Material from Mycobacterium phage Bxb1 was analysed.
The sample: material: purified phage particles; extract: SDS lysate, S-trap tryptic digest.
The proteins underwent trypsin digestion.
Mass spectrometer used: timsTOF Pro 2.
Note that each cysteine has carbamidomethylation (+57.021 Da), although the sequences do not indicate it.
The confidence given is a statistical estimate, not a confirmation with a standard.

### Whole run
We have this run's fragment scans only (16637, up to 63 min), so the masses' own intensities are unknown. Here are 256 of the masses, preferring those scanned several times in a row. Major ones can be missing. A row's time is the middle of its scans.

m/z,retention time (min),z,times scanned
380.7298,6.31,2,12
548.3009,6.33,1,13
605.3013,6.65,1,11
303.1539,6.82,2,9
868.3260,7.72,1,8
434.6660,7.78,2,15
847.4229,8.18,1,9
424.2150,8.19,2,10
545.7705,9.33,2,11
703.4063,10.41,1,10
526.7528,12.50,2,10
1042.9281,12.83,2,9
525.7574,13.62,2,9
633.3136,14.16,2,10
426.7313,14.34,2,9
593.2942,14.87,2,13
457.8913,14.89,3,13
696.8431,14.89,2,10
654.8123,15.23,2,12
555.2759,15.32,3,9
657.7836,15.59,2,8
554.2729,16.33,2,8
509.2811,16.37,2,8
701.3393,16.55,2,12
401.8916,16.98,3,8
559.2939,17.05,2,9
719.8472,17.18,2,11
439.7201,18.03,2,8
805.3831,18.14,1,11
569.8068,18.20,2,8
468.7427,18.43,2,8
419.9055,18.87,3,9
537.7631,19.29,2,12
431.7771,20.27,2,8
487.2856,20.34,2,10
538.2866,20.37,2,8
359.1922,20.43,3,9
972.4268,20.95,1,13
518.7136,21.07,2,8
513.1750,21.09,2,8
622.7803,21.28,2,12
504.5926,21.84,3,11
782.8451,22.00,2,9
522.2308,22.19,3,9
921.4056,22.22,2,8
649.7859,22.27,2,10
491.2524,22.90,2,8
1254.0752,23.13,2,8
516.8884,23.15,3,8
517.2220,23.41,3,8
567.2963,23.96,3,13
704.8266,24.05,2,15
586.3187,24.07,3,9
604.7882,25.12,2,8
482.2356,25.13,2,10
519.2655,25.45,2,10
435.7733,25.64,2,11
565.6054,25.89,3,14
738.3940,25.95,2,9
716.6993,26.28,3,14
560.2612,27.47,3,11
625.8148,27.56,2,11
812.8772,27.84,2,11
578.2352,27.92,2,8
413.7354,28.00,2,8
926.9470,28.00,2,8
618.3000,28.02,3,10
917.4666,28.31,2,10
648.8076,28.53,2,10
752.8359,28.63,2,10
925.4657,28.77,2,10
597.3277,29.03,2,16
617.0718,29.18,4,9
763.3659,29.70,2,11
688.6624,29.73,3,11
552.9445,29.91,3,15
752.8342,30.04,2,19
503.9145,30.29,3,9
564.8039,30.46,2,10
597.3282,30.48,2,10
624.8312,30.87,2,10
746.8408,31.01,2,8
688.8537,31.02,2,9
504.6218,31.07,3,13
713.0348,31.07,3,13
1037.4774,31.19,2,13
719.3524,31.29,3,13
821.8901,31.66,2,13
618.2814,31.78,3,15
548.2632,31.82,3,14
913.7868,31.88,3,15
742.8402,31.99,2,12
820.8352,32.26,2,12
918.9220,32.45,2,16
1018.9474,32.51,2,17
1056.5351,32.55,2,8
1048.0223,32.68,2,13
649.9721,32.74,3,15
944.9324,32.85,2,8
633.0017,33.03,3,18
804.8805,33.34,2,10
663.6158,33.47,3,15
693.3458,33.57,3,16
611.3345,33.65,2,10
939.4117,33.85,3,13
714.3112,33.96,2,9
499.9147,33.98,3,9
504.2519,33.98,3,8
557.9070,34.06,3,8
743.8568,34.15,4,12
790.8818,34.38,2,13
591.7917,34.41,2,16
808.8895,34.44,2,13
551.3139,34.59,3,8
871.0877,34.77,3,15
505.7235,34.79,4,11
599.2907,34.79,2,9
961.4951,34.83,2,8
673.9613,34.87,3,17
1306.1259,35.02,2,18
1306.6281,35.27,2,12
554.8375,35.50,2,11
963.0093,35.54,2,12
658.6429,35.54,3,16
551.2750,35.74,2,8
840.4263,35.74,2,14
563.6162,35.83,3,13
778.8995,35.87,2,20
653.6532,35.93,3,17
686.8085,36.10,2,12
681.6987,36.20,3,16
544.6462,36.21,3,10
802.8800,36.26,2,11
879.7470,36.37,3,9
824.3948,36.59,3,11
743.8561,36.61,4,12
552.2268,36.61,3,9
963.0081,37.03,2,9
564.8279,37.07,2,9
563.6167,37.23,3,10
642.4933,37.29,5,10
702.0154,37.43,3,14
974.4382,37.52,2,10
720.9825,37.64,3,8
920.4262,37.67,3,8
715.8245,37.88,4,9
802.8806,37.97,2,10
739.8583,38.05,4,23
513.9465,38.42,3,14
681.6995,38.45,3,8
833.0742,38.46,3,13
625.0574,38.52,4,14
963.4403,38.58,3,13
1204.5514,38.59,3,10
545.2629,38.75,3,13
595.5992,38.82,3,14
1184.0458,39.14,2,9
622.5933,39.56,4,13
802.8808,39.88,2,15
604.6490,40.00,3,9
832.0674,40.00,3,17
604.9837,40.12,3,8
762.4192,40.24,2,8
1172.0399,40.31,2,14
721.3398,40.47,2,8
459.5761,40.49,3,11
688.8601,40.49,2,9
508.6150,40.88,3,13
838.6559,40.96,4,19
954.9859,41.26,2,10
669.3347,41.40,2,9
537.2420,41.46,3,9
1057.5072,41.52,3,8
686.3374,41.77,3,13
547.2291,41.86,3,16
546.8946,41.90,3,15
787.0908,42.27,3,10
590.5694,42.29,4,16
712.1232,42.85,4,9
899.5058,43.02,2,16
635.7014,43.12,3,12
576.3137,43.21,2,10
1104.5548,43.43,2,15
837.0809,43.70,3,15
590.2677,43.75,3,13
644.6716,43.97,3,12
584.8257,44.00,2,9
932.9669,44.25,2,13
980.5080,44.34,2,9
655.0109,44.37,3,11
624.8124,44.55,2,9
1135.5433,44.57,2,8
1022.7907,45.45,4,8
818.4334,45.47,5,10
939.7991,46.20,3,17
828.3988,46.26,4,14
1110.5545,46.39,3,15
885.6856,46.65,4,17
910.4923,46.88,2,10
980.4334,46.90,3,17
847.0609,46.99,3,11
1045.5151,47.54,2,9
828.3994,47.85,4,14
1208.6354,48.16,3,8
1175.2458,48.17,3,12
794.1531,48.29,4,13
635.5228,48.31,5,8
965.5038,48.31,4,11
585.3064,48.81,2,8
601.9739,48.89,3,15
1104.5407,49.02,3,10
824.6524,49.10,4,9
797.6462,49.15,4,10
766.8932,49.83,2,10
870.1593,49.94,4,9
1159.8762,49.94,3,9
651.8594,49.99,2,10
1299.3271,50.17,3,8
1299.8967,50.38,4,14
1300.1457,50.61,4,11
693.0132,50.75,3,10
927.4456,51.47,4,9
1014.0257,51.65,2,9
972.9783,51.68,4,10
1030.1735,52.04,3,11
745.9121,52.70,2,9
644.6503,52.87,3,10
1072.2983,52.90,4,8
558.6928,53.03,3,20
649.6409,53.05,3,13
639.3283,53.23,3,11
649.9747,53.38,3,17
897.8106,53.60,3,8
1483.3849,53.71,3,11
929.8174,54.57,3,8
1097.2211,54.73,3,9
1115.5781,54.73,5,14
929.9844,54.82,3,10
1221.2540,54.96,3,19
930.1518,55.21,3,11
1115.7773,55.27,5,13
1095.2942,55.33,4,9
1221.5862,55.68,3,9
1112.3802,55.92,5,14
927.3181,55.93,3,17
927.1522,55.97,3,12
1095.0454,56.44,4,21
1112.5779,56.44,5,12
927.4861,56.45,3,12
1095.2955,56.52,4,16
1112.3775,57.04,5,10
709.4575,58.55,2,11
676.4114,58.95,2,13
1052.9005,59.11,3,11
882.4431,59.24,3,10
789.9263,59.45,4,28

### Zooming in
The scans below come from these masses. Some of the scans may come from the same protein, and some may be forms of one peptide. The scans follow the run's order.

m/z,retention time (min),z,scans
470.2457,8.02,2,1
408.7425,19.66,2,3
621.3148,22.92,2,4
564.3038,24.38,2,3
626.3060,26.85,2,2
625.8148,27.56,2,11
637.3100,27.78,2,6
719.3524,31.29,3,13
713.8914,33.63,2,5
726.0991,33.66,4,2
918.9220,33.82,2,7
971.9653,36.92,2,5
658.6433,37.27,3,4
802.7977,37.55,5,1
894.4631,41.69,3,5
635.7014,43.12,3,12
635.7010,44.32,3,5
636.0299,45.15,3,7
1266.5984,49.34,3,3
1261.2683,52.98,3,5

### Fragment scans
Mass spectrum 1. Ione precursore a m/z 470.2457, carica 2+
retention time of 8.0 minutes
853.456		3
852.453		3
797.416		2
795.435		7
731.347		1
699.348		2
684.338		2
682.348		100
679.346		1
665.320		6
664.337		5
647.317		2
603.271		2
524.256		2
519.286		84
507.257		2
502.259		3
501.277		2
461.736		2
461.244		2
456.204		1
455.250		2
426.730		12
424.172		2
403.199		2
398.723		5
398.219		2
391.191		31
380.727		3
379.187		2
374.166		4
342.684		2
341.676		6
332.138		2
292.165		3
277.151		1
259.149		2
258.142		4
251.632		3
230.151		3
Top hit: SGLYKSER, probability 0.99
Protein: Minor tail protein (29, Q9B092)
Marked peaks:
230.15  a3
251.63  y4-NH3++
258.14  b3
277.15  int(LY)
292.17  int(YK)
341.68  y5++
374.17  y3-NH3
391.19  y3
398.22  y6++
403.20  b4-H2O
426.73  y7++
461.24  parent-H2O++
461.74  parent-NH3++
501.28  y4-H2O
502.26  y4-NH3
519.29  y4
664.34  y5-H2O
665.32  y5-NH3
682.35  y5
795.44  y6
852.45  y7

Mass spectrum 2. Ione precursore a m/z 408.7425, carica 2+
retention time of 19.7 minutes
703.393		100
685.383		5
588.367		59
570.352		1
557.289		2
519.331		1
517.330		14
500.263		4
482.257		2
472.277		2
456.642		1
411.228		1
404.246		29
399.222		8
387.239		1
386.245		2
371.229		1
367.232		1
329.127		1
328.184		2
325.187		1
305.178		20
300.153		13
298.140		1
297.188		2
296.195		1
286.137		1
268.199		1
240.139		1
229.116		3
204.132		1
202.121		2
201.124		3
Top hit: IDAIVTGK, probability 0.99
Protein: Minor tail protein (29, Q9B092)
Marked peaks:
201.12  a2
204.13  y2
229.12  b2
300.15  b3
305.18  y3
371.23  int(IVTG)
399.22  int(DAIV)
404.25  y4
517.33  y5
570.35  y6-H2O
588.37  y6
685.38  y7-H2O
703.39  y7

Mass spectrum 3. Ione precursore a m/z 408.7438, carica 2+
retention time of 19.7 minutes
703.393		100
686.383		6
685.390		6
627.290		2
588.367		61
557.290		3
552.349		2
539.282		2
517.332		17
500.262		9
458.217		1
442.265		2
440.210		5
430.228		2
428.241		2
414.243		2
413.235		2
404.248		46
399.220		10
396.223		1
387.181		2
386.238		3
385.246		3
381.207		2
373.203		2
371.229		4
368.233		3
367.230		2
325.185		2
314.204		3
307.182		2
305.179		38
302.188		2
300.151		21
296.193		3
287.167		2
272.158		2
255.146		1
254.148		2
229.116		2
The same precursor as scan 2 and at about the same time. The peaks in common include that scan's b2, b3, y3, y4, y5, y6 and y7.
Top hit: IDAIVTGK, probability 0.99
Protein: Minor tail protein (29, Q9B092)
Marked peaks:
229.12  b2
272.16  a3
287.17  y3-H2O
296.19  int(IVT-H2O)
300.15  b3
305.18  y3
314.20  int(IVT)
371.23  int(IVTG)
386.24  y4-H2O
399.22  int(DAIV)
404.25  y4
413.24  b4
517.33  y5
588.37  y6
685.39  y7-H2O
703.39  y7

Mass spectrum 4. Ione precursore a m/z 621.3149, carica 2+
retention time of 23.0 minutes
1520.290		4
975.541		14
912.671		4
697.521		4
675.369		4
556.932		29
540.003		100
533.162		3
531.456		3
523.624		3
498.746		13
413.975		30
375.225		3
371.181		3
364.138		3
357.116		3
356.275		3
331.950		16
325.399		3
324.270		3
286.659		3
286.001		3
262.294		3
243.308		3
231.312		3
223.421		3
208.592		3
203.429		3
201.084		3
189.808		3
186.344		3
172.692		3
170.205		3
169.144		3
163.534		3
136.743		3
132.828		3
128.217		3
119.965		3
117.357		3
Top hit: no confident match

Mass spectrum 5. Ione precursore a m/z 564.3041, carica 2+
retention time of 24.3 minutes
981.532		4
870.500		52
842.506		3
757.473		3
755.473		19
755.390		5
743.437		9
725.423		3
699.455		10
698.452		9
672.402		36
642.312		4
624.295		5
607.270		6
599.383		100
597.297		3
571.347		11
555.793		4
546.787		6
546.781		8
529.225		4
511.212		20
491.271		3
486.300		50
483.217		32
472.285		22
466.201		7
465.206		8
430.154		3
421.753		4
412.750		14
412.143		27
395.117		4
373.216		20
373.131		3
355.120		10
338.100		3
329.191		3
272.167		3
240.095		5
Top hit: EQDGVIITPR, probability 0.99
Protein: Minor tail protein (6, Q9B0B5)
Marked peaks:
240.10  b2-H2O
272.17  y2
355.12  b3-H2O
373.13  b3
373.22  y3
412.14  b4-H2O
430.15  b4
486.30  y4
491.27  y9-NH3++
511.21  b5-H2O
529.23  b5
555.79  parent-NH3++
599.38  y5
624.30  b6-H2O
642.31  b6
698.45  y6
755.39  b7
755.47  y7
870.50  y8
981.53  y9-NH3

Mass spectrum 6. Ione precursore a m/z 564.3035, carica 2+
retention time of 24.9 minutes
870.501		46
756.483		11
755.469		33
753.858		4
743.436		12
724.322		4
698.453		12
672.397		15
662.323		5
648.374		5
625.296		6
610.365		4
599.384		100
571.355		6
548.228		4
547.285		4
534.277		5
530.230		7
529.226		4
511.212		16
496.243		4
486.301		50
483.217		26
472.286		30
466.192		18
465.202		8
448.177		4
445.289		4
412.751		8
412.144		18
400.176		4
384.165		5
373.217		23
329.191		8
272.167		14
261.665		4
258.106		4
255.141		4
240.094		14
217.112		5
The same precursor as scan 5. The peaks in common include that scan's b5, y2, y3, y4, y5, y6, y7 and y8.
Top hit: EQDGVIITPR, probability 0.99
Protein: Minor tail protein (6, Q9B0B5)
Marked peaks:
240.09  b2-H2O
255.14  y2-NH3
258.11  b2
272.17  y2
373.22  y3
412.14  b4-H2O
486.30  y4
511.21  b5-H2O
529.23  b5
599.38  y5
698.45  y6
755.47  y7
870.50  y8

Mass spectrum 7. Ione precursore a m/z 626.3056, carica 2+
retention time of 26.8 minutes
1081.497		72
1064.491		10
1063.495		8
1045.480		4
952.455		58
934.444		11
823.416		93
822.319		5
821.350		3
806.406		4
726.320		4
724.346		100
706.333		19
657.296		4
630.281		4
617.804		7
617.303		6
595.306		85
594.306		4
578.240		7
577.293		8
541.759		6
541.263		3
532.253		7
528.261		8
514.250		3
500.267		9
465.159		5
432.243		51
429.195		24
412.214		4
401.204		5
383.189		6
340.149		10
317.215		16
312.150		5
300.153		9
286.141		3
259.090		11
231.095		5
Top hit: GIEEVEYN[+0.9840]GLK, probability 0.99
Protein: Minor tail protein (29, Q9B092)
Marked peaks:
231.10  int(EE-CO)
259.09  int(EE)
300.15  b3
317.22  y3
412.21  y7++
429.20  b4
432.24  y4
465.16  int(EYN[+0.9840]G)
500.27  a5
528.26  b5
532.25  y9-H2O++
595.31  y5
617.30  parent-H2O++
617.80  parent-H2O++ M+1
706.33  y6-H2O
724.35  y6
823.42  y7
934.44  y8-H2O
952.46  y8
1063.50  y9-H2O
1064.49  y9-H2O M+1
1081.50  y9

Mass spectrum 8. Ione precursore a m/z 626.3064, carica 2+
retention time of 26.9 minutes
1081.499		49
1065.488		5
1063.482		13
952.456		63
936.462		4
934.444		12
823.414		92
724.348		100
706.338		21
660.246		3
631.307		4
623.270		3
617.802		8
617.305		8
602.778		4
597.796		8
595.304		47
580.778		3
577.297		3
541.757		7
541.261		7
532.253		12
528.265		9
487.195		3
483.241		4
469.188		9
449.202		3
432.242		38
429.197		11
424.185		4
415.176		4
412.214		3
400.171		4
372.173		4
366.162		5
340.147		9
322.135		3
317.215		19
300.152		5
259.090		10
Same precursor as scan 7 and at about the same time. Recurring here: scan 7's y3, y4, y5, y6, y7, y7++, y8 and y9.
Top hit: GIEEVEYN[+0.9840]GLK, probability 0.99
Protein: Minor tail protein (29, Q9B092)
Marked peaks:
259.09  int(EE)
300.15  b3
317.22  y3
372.17  int(IEE)
412.21  y7++
429.20  b4
432.24  y4
449.20  int(YN[+0.9840]GL)
528.27  b5
532.25  y9-H2O++
541.26  y9++
595.30  y5
597.80  y10++
617.31  parent-H2O++
617.80  parent-H2O++ M+1
706.34  y6-H2O
724.35  y6
823.41  y7
934.44  y8-H2O
952.46  y8
1063.48  y9-H2O
1081.50  y9

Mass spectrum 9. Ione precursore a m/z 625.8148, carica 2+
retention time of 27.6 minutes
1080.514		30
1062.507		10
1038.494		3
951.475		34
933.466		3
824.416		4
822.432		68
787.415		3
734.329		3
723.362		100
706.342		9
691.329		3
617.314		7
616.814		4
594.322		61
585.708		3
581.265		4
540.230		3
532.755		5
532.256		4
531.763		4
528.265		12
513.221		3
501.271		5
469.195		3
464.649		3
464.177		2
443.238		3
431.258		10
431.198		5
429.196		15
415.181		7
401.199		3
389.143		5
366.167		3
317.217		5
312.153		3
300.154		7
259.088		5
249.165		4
Compared with scan 7, this peptide measures about 0.98 Da lighter. Shared peaks include scan 7's b3, b4, b5 and y3. Shifted by that mass: scan 7's y4 to 431.26, y5 to 594.32, y6 to 723.36, y7 to 822.43, y8 to 951.48.
Top hit: GIEEVEYNGLK, probability 0.99
Protein: Minor tail protein (29, Q9B092)
Marked peaks:
300.15  b3
317.22  y3
401.20  a4
429.20  b4
431.26  y4
464.18  int(EYNG)
528.27  b5
594.32  y5
616.81  parent-H2O++
706.34  y6-NH3
723.36  y6
822.43  y7
933.47  y8-H2O
951.48  y8
1062.51  y9-H2O
1080.51  y9

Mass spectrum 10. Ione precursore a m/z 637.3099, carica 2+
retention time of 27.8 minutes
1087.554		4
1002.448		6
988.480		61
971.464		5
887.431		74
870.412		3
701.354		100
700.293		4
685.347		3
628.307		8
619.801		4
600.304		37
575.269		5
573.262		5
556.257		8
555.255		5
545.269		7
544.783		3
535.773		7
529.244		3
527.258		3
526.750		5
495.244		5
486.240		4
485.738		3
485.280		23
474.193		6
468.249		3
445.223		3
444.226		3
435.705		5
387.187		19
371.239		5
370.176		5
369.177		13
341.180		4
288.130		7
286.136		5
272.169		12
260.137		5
Top hit: ADVTWTDNVPR, probability 0.99
Protein: Minor tail protein (29, Q9B092)
Marked peaks:
260.14  int(TW-CO)
272.17  y2
286.14  b3
288.13  int(TW)
369.18  b4-H2O
371.24  y3
387.19  b4
435.71  y7-NH3++
444.23  y7++
468.25  y4-NH3
485.28  y4
485.74  y8-H2O++
486.24  y8-NH3++
535.77  y9-NH3++
545.27  a5
555.26  b5-H2O
573.26  b5
600.30  y5
628.31  parent-H2O++
701.35  y6
870.41  y7-NH3
887.43  y7
971.46  y8-NH3
988.48  y8
1002.45  b9
1087.55  y9

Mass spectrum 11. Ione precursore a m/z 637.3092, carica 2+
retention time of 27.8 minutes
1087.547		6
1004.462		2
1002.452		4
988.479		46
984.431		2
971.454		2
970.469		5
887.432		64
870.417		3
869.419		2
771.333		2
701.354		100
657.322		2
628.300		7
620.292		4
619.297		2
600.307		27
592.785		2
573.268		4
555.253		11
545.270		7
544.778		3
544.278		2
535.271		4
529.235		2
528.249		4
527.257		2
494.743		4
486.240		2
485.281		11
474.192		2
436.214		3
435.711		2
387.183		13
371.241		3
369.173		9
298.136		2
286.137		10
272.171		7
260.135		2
The same precursor as scan 10 and at about the same time. The peaks in common include that scan's y2, y3, y4, y5, y6, y7, y8 and y9.
Top hit: ADVTWTDNVPR, probability 0.99
Protein: Minor tail protein (29, Q9B092)
Marked peaks:
272.17  y2
286.14  b3
369.17  b4-H2O
371.24  y3
387.18  b4
435.71  y7-NH3++
485.28  y4
494.74  y8++
535.27  y9-H2O++
544.28  y9++
545.27  a5
555.25  b5-H2O
573.27  b5
592.79  y10-H2O++
600.31  y5
628.30  parent-H2O++
701.35  y6
771.33  b7-H2O
869.42  y7-H2O
887.43  y7
970.47  y8-H2O
971.45  y8-NH3
984.43  b9-H2O
988.48  y8
1002.45  b9
1087.55  y9

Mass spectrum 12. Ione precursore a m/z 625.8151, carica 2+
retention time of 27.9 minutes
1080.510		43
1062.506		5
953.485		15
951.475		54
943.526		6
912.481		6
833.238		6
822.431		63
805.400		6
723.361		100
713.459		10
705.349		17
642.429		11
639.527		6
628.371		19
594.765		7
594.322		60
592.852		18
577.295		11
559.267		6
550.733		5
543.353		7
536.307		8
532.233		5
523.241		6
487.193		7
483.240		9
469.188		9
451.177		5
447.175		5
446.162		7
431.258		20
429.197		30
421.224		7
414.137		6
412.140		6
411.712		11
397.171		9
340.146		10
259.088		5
Same precursor as scan 9 and at about the same time. The peaks in common include scan 9's b4, y4, y5, y6, y7, y8 and y9.
Top hit: GIEEVEYNGLK, probability 0.99
Protein: Minor tail protein (29, Q9B092)
Marked peaks:
259.09  int(EE)
411.71  y7++
429.20  b4
431.26  y4
577.30  y5-NH3
594.32  y5
705.35  y6-H2O
723.36  y6
805.40  y7-NH3
822.43  y7
951.48  y8
1062.51  y9-H2O
1080.51  y9

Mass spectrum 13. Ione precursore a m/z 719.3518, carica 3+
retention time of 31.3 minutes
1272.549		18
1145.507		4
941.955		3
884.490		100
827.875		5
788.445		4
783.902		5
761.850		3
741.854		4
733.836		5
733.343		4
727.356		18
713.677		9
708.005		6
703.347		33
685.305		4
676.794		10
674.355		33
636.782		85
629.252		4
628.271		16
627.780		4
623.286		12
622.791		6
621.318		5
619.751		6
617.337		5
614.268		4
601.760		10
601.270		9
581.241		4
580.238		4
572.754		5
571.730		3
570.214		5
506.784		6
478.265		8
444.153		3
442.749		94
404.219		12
Top hit: GRDFNLPDNDGAPIGNVGATR, probability 0.99
Protein: Minor tail protein (29, Q9B092)
Marked peaks:
404.22  y4
442.75  y9++
478.27  y10++
506.78  y11++
570.21  int(PDNDGA)
572.75  b10++
601.27  b11++
617.34  y6
621.32  y13++
627.78  b12-H2O++
628.27  b12-NH3++
636.78  b12++
674.36  y7
676.79  b13-NH3++
685.31  b13++
703.35  b6
713.68  parent-NH3+++
727.36  y15++
733.34  b14-NH3++
741.85  b14++
761.85  b15-NH3++
783.90  y16++
884.49  y9
1272.55  b12

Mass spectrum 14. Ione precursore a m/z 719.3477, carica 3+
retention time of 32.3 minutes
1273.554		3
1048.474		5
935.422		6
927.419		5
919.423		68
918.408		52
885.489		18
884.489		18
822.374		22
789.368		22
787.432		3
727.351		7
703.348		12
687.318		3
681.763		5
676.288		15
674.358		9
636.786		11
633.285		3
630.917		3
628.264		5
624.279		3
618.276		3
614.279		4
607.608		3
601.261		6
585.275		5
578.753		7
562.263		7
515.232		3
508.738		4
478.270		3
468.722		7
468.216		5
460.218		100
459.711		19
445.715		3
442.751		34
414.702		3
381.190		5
The same precursor as scan 13. The peaks in common include that scan's b6, b11++, b12++, y7, y9, y9++, y10++ and y15++.
Top hit: GRDFNLPDNDGAPIGNVGATR, probability 0.90
Protein: Minor tail protein (29, Q9B092)
Marked peaks:
442.75  y9++
478.27  y10++
515.23  b9++
601.26  b11++
628.26  b12-NH3++
636.79  b12++
674.36  y7
676.29  b13-H2O++
703.35  b6
727.35  y15++
787.43  y8
884.49  y9
885.49  y9 M+1

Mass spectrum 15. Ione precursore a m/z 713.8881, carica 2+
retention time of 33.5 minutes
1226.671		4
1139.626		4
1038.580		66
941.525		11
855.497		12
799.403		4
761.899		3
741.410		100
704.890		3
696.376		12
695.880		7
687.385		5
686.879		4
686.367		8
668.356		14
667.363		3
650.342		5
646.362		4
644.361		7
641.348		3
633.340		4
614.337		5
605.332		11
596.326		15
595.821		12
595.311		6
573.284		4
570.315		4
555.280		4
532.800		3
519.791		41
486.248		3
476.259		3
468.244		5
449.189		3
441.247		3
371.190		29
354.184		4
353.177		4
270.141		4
Top hit: SLSTPSLPPATLDK, probability 0.99
Protein: Minor tail protein (29, Q9B092)
Marked peaks:
270.14  b3-H2O
371.19  b4-H2O
468.24  b5-H2O
486.25  b5
519.79  y10++
555.28  b6-H2O
570.32  y11++
573.28  b6
644.36  y6
668.36  b7-H2O
686.37  b7
704.89  parent-H2O++
741.41  y7
941.53  y9
1038.58  y10
1139.63  y11

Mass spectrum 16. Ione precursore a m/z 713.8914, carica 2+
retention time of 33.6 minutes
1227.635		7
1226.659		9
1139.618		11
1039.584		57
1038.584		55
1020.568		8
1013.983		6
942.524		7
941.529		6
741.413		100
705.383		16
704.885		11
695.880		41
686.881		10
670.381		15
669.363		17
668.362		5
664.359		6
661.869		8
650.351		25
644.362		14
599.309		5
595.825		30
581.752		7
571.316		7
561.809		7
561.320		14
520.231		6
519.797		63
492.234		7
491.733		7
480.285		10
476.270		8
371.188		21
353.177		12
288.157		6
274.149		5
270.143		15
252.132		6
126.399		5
The same precursor as scan 15 and at about the same time. Recurring here: scan 15's y6, y7, y9, y10, y10++ and y11.
Top hit: SLSTPSLPPATLDK, probability 0.99
Protein: Minor tail protein (29, Q9B092)
Marked peaks:
270.14  b3-H2O
288.16  b3
371.19  b4-H2O
476.27  y4
480.29  int(PPATL)
519.80  y10++
561.32  y11-H2O++
561.81  y11-NH3++
644.36  y6
661.87  y13-NH3++
668.36  b7-H2O
670.38  y13++
704.89  parent-H2O++
705.38  parent-NH3++
741.41  y7
941.53  y9
1020.57  y10-H2O
1038.58  y10
1039.58  y10 M+1
1139.62  y11
1226.66  y12

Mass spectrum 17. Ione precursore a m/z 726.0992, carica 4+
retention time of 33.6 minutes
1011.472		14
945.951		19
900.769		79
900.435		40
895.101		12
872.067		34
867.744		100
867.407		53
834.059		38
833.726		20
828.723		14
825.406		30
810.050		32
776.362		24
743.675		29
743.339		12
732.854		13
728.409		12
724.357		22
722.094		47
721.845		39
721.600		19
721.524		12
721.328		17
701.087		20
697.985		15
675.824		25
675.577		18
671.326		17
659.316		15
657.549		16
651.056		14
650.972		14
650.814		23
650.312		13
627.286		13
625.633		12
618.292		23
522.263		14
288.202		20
Top hit: TTVTATVHDISGRPDDSHWTFSSDLR, probability 0.90
Protein: Minor tail protein (6, Q9B0B5)
Marked peaks:
288.20  y2
618.29  y10++
659.32  y17+++
675.58  y24++++
675.82  y24++++ M+1
721.60  parent-H2O++++
721.85  parent-NH3++++
722.09  parent-NH3++++ M+1
724.36  y6
743.34  y19+++
743.68  y19+++ M+1
776.36  y20+++
810.05  y21+++
825.41  y7
833.73  b23+++
834.06  b23+++ M+1
867.41  y23+++
867.74  y23+++ M+1
872.07  b24+++
900.44  y24+++
900.77  y24+++ M+1
945.95  b18++
1011.47  y8

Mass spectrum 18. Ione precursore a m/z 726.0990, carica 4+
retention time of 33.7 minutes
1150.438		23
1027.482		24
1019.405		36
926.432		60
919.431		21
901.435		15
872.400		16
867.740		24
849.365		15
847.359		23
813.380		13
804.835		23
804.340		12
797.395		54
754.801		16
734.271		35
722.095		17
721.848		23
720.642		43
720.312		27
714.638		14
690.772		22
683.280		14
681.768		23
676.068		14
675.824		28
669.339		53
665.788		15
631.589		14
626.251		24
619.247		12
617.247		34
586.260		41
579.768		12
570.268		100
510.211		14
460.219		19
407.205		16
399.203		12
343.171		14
Top hit: TTVTATVHDISGRPDDSHWTFSSDLR, probability 0.60
Protein: Minor tail protein (6, Q9B0B5), if the peptide is right
Marked peaks:
721.85  parent-NH3++++
722.10  parent-NH3++++ M+1
Likely also present: RAEM[+15.9949]DDIGDMTEQVYTMR/3 at m/z 726.31, with y3 407.21, y4 570.27, b5 619.25, y5 669.34, y6 797.40, b7 847.36, b9 1019.41, y8 1027.48

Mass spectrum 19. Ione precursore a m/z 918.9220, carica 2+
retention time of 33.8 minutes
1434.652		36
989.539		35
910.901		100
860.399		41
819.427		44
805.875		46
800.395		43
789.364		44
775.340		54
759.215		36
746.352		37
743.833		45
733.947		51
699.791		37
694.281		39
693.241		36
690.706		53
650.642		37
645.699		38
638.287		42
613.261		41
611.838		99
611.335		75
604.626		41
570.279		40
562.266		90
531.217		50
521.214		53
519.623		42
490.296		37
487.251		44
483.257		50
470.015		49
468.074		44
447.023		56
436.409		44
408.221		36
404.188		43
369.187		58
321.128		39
Top hit: unidentified

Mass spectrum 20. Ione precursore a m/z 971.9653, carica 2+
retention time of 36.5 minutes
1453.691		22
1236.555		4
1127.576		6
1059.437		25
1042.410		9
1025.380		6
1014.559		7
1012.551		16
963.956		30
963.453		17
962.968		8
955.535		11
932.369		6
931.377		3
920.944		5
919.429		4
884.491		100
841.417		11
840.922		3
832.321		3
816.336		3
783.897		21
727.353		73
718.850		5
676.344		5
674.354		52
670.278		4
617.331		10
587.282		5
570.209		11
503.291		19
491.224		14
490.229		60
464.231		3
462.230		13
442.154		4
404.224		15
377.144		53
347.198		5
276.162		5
Compared with scan 14, the neutral mass is about 213.11 Da lighter. Recurring here: that scan's y7, y9 and y15++.
Top hit: DFNLPDNDGAPIGNVGATR, probability 0.99
Protein: Minor tail protein (29, Q9B092)
Marked peaks:
276.16  y2
347.20  y3
377.14  b3
404.22  y4
442.15  int(PDND)
462.23  a4
490.23  b4
503.29  y5
587.28  b5
617.33  y6
674.35  y7
718.85  y15-NH3++
727.35  y15++
783.90  y16++
840.92  y17++
884.49  y9
931.38  b8
955.54  y10
962.97  parent-H2O++
963.45  parent-NH3++
963.96  parent-NH3++ M+1
1012.55  y11
1042.41  b10-NH3
1059.44  b10
1127.58  y12
1453.69  y15

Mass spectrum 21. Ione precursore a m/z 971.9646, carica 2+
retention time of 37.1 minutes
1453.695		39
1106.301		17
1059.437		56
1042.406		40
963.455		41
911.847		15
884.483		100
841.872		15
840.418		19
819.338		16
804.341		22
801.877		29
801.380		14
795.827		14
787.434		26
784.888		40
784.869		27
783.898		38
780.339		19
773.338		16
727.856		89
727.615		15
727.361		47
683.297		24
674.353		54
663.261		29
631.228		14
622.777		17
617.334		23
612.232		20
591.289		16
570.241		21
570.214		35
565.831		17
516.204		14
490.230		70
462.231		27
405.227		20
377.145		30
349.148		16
The same precursor as scan 20. The peaks in common include scan 20's b4, b10, y6, y7, y9, y15, y15++ and y16++.
Top hit: DFNLPDNDGAPIGNVGATR, probability 0.90
Protein: Minor tail protein (29, Q9B092)
Marked peaks:
349.15  a3
377.15  b3
462.23  a4
490.23  b4
570.21  int(PDNDGA)
617.33  y6
674.35  y7
727.36  y15++
783.90  y16++
787.43  y8
884.48  y9
963.46  parent-NH3++
1042.41  b10-NH3
1059.44  b10
1453.70  y15

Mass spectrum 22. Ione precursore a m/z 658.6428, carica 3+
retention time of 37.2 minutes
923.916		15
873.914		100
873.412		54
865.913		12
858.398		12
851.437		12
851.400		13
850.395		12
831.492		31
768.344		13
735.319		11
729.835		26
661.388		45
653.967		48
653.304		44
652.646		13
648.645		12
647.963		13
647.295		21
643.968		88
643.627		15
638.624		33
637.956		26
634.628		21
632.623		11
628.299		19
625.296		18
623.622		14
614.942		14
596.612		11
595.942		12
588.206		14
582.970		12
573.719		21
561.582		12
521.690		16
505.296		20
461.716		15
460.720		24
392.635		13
Top hit: no confident match

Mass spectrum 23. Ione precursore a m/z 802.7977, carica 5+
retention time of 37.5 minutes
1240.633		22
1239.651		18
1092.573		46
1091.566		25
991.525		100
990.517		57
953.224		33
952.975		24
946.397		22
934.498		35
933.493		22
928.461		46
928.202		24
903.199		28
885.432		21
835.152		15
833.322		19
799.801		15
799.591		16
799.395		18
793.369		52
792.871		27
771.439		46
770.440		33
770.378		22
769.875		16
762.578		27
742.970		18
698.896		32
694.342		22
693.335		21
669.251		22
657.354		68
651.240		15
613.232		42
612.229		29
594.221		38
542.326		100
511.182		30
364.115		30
Top hit: TTVTATVHDISGRPDDSHWTFSSDLREQDGVIITPR, probability 0.60
Protein: Minor tail protein (6, Q9B0B5), if the peptide is right
Marked peaks:
698.90  y12++
799.40  parent-NH3^5
799.59  parent-NH3^5 M+1
Likely also present: DTM[+15.9949]FTGYLDPVQAK/2 at m/z 801.37, with b3 364.12, b4 511.18, y5 542.33, b5 612.23, y6 657.35, b6 669.25, y7 770.44, y10 1091.57

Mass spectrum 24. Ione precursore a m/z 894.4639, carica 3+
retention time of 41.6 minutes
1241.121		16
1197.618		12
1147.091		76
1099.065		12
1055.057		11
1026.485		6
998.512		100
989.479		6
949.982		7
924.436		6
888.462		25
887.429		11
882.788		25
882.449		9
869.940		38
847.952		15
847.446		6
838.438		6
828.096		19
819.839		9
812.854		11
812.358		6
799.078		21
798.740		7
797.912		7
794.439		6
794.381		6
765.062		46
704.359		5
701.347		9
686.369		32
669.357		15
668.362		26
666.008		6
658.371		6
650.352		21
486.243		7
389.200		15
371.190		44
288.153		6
Against scan 15, this peptide measures about 1254.61 Da heavier. Shared peaks include scan 15's b7. Moved by the same mass, divided by the ion's charge: scan 15's y10++ to 1147.09 (y21++ here), y11++ to 1197.62 (y22++ here).
Top hit: SLSTPSLPPATLDKADVTWTDNVPR, probability 0.90
Protein: Minor tail protein (29, Q9B092)
Marked peaks:
288.15  b3
371.19  b4-H2O
389.20  b4
658.37  a7
668.36  b7-H2O
686.37  b7
701.35  y6
797.91  b16++
798.74  y22+++
838.44  b17-H2O++
847.45  b17++
887.43  y7
888.46  parent-H2O+++
949.98  y17++
998.51  y18++
1055.06  y19++
1099.07  b21++
1147.09  y21++
1197.62  y22++
1241.12  y23++

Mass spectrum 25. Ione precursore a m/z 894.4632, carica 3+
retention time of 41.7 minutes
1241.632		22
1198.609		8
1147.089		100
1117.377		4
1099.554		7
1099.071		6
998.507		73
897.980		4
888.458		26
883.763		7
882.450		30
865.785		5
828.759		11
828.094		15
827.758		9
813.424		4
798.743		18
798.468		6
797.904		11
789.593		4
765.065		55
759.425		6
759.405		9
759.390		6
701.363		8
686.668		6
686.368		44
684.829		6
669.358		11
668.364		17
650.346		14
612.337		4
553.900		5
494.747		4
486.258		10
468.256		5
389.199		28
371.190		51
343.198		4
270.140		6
Same precursor as scan 24 and at about the same time. The peaks in common include scan 24's b4, b7, b16++, b21++, y6, y18++, y21++ and y22+++.
Top hit: SLSTPSLPPATLDKADVTWTDNVPR, probability 0.90
Protein: Minor tail protein (29, Q9B092)
Marked peaks:
270.14  b3-H2O
371.19  b4-H2O
389.20  b4
468.26  y4-NH3
486.26  b5
494.75  y8++
668.36  b7-H2O
686.37  b7
701.36  y6
797.90  b16++
798.74  y22+++
827.76  y23+++
828.09  y23+++ M+1
888.46  parent-H2O+++
897.98  b18++
998.51  y18++
1099.07  b21++
1147.09  y21++

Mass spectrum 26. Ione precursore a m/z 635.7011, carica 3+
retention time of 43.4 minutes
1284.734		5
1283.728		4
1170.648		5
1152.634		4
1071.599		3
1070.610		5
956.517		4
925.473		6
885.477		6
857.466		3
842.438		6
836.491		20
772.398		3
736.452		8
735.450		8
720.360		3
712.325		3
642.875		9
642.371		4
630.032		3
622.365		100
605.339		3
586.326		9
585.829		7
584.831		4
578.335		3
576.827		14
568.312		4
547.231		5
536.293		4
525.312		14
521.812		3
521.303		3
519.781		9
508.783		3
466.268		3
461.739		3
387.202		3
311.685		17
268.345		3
Top hit: VKPFNGELALTLPPGPVR, probability 0.90
Protein: Minor tail protein (6, Q9B0B5)
Marked peaks:
311.69  y6++
525.31  y5
576.83  b11-H2O++
585.83  b11++
586.33  b5
605.34  y6-NH3
622.37  y6
630.03  parent-NH3+++
642.37  b12++
735.45  y7
772.40  b7
836.49  y8
857.47  b17-NH3++
885.48  b8
956.52  b9
1152.63  b11-H2O
1170.65  b11
1283.73  b12
1284.73  b12 M+1

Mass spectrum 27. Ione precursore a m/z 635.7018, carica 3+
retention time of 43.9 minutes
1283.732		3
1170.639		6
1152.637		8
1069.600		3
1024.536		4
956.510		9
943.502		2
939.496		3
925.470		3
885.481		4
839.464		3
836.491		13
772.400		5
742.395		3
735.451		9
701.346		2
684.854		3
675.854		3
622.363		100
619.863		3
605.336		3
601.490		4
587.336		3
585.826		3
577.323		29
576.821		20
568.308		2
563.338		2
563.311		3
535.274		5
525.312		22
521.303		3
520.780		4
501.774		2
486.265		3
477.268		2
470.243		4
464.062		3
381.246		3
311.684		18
Same precursor as scan 26. The peaks in common include scan 26's b11, b11++, b12, y5, y6, y6++, y7 and y8.
Top hit: VKPFNGELALTLPPGPVR, probability 0.90
Protein: Minor tail protein (6, Q9B0B5)
Marked peaks:
311.68  y6++
470.24  b9-NH3++
525.31  y5
576.82  b11-H2O++
577.32  b11-NH3++
585.83  b11++
605.34  y6-NH3
622.36  y6
735.45  y7
772.40  b7
836.49  y8
839.46  y16++
885.48  b8
939.50  b9-NH3
956.51  b9
1069.60  b10
1152.64  b11-H2O
1170.64  b11
1283.73  b12

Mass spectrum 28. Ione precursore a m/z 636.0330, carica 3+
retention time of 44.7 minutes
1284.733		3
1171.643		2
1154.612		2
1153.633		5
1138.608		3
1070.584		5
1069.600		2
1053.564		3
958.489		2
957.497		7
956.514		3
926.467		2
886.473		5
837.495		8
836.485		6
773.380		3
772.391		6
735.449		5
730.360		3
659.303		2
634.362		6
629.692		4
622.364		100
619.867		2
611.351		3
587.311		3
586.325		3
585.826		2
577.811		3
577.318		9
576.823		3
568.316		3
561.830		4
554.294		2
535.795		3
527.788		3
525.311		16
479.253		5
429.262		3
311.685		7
Relative to scan 27, the neutral mass is about 0.99 Da heavier. The peaks in common include scan 27's y5, y6, y6++, y7 and y8. Shifted by that mass: that scan's b7 to 773.38, b8 to 886.47, b9 to 957.50, b10 to 1070.58, b11 to 1171.64.
Top hit: VKPFN[+0.9840]GELALTLPPGPVR, probability 0.85
Protein: Minor tail protein (6, Q9B0B5)
Marked peaks:
311.69  y6++
479.25  b9++
525.31  y5
535.80  b10++
577.32  b11-H2O++
577.81  b11-NH3++
586.33  b11++
587.31  b5
622.36  y6
659.30  int(PFN[+0.9840]GEL)
735.45  y7
773.38  b7
836.49  y8
886.47  b8
957.50  b9
1053.56  b10-NH3
1070.58  b10
1153.63  b11-H2O
1154.61  b11-NH3
1171.64  b11

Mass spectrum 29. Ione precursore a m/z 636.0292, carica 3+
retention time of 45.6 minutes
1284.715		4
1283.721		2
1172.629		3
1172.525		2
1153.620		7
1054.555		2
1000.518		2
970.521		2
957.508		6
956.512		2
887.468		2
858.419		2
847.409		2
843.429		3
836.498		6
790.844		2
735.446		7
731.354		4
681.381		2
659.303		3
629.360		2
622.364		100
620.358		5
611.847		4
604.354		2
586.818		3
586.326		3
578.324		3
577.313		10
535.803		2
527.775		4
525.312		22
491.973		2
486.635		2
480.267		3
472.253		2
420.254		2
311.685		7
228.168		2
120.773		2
The same precursor as scan 28. Shared peaks include scan 28's b9, b10++, b11++, y5, y6, y6++, y7 and y8.
Top hit: VKPFN[+0.9840]GELALTLPPGPVR, probability 0.70
Protein: Minor tail protein (6, Q9B0B5), if the peptide is right
Marked peaks:
228.17  b2
311.69  y6++
525.31  y5
535.80  b10++
577.31  b11-H2O++
586.33  b11++
622.36  y6
659.30  int(PFN[+0.9840]GEL)
735.45  y7
836.50  y8
957.51  b9
1153.62  b11-H2O
1284.72  b12

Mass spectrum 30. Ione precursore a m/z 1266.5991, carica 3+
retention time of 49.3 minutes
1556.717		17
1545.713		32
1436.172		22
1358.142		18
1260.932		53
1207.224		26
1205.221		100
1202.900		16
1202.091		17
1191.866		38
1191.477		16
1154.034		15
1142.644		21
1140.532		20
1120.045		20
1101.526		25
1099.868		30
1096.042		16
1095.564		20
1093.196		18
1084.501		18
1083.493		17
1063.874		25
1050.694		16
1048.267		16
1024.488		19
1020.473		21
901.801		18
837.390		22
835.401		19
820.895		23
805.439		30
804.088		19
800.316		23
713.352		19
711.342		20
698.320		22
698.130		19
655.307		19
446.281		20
Top hit: ALPENWTDGVGQQVDAAFLNQLGSEHNAM[+15.9949]QDALGGK, probability 0.60
Protein: Minor tail protein gp31 C-terminal domain-containing protein (32, Q9B089), if the peptide is right
Marked peaks:
711.34  b6
835.40  y8
1020.47  y10
1083.49  b10
1084.50  b10 M+1
1140.53  b11
1205.22  y34+++
1260.93  parent-NH3+++
1358.14  y26++
1436.17  y28++

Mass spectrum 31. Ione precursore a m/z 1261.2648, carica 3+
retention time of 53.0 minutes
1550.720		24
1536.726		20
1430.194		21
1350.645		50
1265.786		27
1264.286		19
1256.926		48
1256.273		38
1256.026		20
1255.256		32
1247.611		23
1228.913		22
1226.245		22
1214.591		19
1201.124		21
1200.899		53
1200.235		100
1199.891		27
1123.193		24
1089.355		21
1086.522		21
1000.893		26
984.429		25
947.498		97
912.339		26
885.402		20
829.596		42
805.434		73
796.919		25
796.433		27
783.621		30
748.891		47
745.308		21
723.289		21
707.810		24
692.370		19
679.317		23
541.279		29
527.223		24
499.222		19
Top hit: ALPENWTDGVGQQVDAAFLNQLGSEHNAMQDALGGK, probability 0.60
Protein: Minor tail protein gp31 C-terminal domain-containing protein (32, Q9B089), if the peptide is right
Marked peaks:
679.32  y13++
707.81  y14++
885.40  y17++
984.43  b9
1086.52  y21++
1255.26  parent-H2O+++

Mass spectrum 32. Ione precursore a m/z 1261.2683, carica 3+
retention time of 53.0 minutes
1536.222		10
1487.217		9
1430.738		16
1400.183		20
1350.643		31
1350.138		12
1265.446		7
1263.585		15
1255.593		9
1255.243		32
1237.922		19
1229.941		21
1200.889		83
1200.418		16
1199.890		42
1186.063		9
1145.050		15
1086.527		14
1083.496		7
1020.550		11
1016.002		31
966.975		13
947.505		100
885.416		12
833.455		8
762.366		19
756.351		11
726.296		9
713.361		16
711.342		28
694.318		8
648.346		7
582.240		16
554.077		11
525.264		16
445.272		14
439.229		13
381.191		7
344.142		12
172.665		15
Top hit: ALPENWTDGVGQQVDAAFLNQLGSEHNAMQDALGGK, probability 0.60
Protein: Minor tail protein gp31 C-terminal domain-containing protein (32, Q9B089), if the peptide is right
Marked peaks:
445.27  y5
525.26  b5
694.32  b6-NH3
711.34  b6
885.42  y17++
1083.50  b10
1086.53  y21++
1199.89  y34+++
1255.24  parent-H2O+++
1255.59  parent-NH3+++
1350.14  y26++
1350.64  y26++ M+1
1536.22  y30++

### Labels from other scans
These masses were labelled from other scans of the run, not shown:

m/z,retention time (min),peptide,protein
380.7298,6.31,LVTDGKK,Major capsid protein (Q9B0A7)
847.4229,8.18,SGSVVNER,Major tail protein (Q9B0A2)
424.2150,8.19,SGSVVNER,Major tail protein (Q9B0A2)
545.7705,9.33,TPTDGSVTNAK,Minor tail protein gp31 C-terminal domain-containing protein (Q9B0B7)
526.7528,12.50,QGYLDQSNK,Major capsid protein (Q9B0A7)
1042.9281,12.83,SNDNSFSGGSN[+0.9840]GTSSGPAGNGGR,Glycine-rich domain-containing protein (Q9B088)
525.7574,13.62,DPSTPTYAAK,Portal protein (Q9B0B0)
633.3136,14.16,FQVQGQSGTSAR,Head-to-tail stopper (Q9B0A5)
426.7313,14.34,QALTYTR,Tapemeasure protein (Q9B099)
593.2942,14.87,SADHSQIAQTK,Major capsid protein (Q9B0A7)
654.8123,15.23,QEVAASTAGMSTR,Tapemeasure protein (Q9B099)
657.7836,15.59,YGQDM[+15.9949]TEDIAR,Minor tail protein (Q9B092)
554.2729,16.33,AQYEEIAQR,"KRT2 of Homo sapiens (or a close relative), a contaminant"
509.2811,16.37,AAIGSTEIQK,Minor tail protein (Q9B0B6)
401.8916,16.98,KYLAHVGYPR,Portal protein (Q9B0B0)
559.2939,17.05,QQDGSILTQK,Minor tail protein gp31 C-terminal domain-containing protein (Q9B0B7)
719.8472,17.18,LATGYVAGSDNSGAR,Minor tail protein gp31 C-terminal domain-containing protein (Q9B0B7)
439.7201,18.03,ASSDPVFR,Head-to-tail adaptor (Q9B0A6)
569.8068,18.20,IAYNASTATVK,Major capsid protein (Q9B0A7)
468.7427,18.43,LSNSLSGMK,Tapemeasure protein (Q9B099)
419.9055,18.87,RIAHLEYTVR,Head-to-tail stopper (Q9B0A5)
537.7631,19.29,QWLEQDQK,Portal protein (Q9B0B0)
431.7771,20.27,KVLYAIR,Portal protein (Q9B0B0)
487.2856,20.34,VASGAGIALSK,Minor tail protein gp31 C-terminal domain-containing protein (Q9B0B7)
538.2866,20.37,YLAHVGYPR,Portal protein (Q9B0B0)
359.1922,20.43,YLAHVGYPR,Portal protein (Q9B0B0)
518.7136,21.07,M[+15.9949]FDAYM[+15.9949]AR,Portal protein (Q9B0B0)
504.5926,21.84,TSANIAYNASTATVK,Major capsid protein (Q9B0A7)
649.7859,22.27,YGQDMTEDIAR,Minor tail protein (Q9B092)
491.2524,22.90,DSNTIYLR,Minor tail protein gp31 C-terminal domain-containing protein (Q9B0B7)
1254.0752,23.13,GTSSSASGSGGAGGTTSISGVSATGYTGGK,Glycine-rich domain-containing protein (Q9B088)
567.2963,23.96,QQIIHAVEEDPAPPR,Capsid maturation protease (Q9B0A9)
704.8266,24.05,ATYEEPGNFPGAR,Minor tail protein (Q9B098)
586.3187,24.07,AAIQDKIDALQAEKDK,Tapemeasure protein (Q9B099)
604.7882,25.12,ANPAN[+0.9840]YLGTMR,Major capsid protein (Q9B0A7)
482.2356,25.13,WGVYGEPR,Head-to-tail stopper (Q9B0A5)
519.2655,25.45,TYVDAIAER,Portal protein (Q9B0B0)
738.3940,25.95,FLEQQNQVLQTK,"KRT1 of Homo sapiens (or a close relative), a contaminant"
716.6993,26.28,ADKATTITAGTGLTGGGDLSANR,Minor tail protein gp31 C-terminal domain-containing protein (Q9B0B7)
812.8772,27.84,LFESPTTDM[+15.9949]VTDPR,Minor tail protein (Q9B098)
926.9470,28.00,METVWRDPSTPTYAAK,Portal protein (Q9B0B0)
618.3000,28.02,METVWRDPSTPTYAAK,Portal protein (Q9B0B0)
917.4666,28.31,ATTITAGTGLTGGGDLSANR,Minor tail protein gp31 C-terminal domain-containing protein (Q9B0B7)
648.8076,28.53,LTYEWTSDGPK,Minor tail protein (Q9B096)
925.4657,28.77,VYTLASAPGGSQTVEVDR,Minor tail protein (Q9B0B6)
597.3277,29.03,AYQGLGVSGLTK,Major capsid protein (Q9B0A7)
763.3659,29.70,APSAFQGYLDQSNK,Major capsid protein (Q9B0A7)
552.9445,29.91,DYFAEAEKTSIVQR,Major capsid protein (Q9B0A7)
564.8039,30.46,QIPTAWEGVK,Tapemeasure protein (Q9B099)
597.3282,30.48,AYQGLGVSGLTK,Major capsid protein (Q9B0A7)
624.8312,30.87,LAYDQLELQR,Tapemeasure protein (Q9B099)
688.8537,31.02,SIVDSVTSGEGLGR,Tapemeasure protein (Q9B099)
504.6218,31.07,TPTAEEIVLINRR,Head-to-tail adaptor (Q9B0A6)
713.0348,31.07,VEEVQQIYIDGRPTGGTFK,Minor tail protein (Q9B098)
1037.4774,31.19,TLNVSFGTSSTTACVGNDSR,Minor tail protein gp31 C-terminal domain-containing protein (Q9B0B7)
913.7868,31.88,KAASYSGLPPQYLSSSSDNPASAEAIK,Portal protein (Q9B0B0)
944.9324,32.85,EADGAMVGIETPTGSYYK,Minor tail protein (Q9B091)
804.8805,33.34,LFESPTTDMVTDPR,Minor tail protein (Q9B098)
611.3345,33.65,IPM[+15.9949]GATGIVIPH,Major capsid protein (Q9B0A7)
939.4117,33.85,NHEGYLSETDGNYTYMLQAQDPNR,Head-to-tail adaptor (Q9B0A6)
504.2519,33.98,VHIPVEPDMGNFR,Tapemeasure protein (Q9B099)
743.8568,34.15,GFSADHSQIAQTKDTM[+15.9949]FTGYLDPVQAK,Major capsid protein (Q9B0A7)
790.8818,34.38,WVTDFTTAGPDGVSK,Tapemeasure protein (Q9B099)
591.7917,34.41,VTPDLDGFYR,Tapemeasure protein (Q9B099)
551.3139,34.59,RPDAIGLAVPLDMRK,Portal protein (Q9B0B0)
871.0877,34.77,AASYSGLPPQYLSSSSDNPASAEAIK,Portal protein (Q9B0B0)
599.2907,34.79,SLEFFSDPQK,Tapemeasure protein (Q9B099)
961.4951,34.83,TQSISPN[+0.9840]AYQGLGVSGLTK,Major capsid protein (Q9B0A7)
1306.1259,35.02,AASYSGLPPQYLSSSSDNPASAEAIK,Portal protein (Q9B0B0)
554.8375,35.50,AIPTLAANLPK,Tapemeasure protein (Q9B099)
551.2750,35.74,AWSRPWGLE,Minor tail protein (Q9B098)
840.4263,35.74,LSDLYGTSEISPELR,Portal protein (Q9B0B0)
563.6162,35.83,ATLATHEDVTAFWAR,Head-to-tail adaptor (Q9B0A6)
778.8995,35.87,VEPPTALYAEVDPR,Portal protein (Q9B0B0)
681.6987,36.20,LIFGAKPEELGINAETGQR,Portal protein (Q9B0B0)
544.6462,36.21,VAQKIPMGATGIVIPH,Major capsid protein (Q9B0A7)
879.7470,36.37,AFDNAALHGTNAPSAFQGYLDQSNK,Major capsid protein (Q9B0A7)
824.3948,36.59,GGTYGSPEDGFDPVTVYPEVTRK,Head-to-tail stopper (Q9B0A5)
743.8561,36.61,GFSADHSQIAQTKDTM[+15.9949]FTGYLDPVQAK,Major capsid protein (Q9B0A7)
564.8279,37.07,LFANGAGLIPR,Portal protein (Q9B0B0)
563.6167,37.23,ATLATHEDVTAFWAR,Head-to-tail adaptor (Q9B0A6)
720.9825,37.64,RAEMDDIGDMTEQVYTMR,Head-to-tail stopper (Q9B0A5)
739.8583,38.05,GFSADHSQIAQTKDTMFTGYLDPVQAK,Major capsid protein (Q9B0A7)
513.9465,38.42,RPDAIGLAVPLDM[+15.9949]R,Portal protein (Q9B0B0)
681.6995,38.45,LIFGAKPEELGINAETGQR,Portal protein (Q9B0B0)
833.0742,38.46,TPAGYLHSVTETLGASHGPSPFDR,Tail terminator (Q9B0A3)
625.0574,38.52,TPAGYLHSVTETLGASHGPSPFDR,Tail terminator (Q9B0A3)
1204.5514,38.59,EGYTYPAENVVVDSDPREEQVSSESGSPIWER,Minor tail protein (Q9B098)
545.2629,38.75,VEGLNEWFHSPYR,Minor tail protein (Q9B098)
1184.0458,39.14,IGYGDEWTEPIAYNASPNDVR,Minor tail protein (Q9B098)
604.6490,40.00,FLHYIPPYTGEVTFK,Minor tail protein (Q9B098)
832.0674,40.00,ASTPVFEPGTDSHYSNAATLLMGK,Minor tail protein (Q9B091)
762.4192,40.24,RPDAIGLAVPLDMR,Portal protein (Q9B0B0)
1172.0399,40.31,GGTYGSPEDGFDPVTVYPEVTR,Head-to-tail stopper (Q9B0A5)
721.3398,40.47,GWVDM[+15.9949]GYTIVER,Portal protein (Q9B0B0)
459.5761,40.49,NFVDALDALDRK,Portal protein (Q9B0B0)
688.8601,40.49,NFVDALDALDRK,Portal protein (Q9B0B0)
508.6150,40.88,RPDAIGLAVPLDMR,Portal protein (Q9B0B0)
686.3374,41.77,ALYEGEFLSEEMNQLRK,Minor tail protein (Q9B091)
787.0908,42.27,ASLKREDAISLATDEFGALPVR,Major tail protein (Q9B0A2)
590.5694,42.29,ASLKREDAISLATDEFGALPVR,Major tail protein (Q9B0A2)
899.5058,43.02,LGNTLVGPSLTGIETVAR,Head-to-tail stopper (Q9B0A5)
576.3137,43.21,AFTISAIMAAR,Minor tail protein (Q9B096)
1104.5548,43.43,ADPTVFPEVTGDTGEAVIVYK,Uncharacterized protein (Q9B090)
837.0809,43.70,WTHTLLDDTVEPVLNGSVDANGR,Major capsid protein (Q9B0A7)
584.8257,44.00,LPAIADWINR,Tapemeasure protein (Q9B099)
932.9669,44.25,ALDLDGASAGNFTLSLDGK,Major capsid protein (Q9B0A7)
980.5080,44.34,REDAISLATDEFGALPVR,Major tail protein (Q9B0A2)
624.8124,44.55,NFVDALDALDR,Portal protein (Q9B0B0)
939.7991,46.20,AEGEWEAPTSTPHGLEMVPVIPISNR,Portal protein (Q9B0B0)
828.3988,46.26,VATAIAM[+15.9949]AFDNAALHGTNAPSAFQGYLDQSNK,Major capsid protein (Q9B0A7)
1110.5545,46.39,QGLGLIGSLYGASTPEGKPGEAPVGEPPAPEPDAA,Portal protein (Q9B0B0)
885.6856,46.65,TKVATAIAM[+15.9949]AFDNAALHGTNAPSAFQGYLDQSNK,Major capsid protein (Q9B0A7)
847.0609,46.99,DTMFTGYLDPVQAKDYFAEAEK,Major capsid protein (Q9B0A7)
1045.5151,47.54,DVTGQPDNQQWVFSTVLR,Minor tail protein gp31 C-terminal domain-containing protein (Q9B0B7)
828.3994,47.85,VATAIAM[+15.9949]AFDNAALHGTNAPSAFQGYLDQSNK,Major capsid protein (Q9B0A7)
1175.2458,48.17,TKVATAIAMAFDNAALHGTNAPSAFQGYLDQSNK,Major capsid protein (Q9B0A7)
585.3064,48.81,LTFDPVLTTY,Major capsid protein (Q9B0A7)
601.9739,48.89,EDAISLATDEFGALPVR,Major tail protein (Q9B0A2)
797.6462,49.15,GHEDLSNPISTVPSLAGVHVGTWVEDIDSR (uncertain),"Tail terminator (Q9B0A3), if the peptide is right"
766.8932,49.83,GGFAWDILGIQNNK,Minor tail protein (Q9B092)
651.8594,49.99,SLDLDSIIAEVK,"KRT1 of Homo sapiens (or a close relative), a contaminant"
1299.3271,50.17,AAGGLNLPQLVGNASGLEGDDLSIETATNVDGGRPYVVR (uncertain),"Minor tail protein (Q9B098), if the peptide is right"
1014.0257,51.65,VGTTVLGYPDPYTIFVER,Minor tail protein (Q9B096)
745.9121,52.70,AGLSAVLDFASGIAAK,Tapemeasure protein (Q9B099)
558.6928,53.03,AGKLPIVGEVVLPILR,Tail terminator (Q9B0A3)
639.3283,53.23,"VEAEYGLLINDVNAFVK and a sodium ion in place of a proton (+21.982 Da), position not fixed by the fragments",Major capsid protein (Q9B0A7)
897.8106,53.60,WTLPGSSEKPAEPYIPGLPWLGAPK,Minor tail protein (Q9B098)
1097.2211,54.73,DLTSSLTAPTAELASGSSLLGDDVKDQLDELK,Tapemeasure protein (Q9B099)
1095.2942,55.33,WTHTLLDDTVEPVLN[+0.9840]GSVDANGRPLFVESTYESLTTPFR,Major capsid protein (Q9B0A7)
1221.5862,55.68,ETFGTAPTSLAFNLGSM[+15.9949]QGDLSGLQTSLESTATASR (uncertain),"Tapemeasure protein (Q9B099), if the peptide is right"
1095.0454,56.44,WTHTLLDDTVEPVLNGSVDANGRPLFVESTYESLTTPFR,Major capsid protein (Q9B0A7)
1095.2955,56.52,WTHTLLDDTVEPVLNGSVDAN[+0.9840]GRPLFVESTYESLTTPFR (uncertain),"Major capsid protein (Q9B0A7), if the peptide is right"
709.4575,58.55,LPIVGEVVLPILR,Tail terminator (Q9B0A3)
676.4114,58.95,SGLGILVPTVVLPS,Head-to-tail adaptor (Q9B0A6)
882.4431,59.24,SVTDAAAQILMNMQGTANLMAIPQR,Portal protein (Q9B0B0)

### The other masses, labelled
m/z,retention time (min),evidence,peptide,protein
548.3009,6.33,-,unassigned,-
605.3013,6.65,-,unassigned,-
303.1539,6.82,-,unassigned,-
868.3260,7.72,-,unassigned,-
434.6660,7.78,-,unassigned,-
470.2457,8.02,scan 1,SGLYKSER,Minor tail protein (Q9B092)
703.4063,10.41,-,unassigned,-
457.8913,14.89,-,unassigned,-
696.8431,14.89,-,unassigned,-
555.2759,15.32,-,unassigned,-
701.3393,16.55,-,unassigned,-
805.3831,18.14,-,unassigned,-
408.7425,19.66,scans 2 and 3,IDAIVTGK,Minor tail protein (Q9B092)
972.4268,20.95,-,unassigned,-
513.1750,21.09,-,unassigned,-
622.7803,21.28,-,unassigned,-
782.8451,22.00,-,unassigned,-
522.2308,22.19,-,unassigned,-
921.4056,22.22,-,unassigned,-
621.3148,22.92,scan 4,unassigned,-
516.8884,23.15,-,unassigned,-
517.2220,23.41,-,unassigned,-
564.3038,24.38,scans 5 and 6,EQDGVIITPR,Minor tail protein (Q9B0B5)
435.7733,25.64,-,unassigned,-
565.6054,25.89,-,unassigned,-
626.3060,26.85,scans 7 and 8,GIEEVEYN[+0.9840]GLK,Minor tail protein (Q9B092)
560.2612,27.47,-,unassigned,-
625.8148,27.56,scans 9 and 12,GIEEVEYNGLK,Minor tail protein (Q9B092)
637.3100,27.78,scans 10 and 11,ADVTWTDNVPR,Minor tail protein (Q9B092)
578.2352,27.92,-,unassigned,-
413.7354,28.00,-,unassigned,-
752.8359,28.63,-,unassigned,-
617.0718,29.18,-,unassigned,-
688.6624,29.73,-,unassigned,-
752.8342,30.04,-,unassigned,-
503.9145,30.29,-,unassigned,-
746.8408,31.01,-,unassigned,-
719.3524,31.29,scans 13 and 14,GRDFNLPDNDGAPIGNVGATR,Minor tail protein (Q9B092)
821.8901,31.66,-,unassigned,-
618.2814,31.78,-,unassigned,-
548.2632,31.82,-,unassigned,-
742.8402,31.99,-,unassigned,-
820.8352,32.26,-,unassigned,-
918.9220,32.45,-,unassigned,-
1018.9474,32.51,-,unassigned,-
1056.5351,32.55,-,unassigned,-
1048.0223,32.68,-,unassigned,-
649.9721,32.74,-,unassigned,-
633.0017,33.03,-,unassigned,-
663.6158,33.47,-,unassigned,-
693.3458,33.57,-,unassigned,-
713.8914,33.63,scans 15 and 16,SLSTPSLPPATLDK,Minor tail protein (Q9B092)
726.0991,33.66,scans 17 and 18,TTVTATVHDISGRPDDSHWTFSSDLR,Minor tail protein (Q9B0B5)
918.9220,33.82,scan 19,unassigned,-
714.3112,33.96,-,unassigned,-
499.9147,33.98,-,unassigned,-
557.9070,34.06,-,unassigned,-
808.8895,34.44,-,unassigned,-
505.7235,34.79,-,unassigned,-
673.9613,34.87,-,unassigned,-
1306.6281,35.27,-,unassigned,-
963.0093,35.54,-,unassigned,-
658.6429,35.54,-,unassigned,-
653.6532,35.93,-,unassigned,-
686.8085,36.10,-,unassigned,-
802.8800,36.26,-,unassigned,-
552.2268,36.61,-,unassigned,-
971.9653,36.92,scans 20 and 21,DFNLPDNDGAPIGNVGATR,Minor tail protein (Q9B092)
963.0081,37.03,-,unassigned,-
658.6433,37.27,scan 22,unassigned,-
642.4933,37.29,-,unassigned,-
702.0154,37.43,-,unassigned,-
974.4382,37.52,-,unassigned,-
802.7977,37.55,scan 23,TTVTATVHDISGRPDDSHWTFSSDLREQDGVIITPR (uncertain),"Minor tail protein (Q9B0B5), if the peptide is right"
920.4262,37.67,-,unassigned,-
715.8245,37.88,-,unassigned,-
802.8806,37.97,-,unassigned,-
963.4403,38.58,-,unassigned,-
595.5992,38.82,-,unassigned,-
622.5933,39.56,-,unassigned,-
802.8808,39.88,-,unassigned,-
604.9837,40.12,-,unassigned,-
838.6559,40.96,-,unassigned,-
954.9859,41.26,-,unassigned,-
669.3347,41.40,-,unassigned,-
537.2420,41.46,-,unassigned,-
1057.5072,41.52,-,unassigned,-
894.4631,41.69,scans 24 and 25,SLSTPSLPPATLDKADVTWTDNVPR,Minor tail protein (Q9B092)
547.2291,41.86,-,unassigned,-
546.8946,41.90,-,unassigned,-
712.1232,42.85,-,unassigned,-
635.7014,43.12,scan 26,VKPFNGELALTLPPGPVR,Minor tail protein (Q9B0B5)
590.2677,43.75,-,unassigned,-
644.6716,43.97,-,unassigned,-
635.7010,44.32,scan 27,VKPFNGELALTLPPGPVR,Minor tail protein (Q9B0B5)
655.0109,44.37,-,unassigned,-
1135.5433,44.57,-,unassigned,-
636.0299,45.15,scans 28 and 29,VKPFN[+0.9840]GELALTLPPGPVR,Minor tail protein (Q9B0B5)
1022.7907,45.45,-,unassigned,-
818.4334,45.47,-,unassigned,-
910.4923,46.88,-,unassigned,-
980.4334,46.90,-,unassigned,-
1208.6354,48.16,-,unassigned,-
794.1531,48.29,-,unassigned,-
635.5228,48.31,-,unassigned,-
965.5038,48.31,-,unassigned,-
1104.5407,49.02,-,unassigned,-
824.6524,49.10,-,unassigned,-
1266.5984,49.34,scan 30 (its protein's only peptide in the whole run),ALPENWTDGVGQQVDAAFLNQLGSEHNAM[+15.9949]QDALGGK (uncertain),"Minor tail protein gp31 C-terminal domain-containing protein (Q9B089), if the peptide is right (rests on one peptide)"
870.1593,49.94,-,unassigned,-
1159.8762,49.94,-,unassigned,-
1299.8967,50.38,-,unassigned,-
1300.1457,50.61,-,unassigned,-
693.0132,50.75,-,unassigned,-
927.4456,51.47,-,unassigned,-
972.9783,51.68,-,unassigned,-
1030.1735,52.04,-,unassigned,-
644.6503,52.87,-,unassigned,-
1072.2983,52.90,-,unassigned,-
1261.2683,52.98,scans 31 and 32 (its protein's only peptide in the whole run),ALPENWTDGVGQQVDAAFLNQLGSEHNAMQDALGGK (uncertain),"Minor tail protein gp31 C-terminal domain-containing protein (Q9B089), if the peptide is right (rests on one peptide)"
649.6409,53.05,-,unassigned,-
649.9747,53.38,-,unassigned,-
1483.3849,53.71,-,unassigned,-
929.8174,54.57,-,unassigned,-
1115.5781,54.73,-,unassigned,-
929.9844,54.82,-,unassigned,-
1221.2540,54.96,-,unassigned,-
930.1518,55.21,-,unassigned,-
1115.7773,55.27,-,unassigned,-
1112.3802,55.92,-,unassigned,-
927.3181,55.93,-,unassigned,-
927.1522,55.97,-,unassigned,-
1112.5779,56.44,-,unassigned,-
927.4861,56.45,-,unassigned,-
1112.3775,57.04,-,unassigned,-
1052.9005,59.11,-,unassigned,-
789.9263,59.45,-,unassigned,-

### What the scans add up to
- Scans 1, 2, 3, 7, 8, 9, 10, 11, 12, 13, 14, 15, 16, 20, 21, 24 and 25: 8 peptides of Minor tail protein (29, Q9B092). These scans cover residues 225-232, 351-396, 432-439 and 515-525 of its 617 residues.
- Scans 5, 6, 17, 26, 27 and 28: 3 peptides of Minor tail protein (6, Q9B0B5). These scans cover residues 2-37 and 41-58 of its 86 residues. Scans 18, 23 and 29 may belong here too.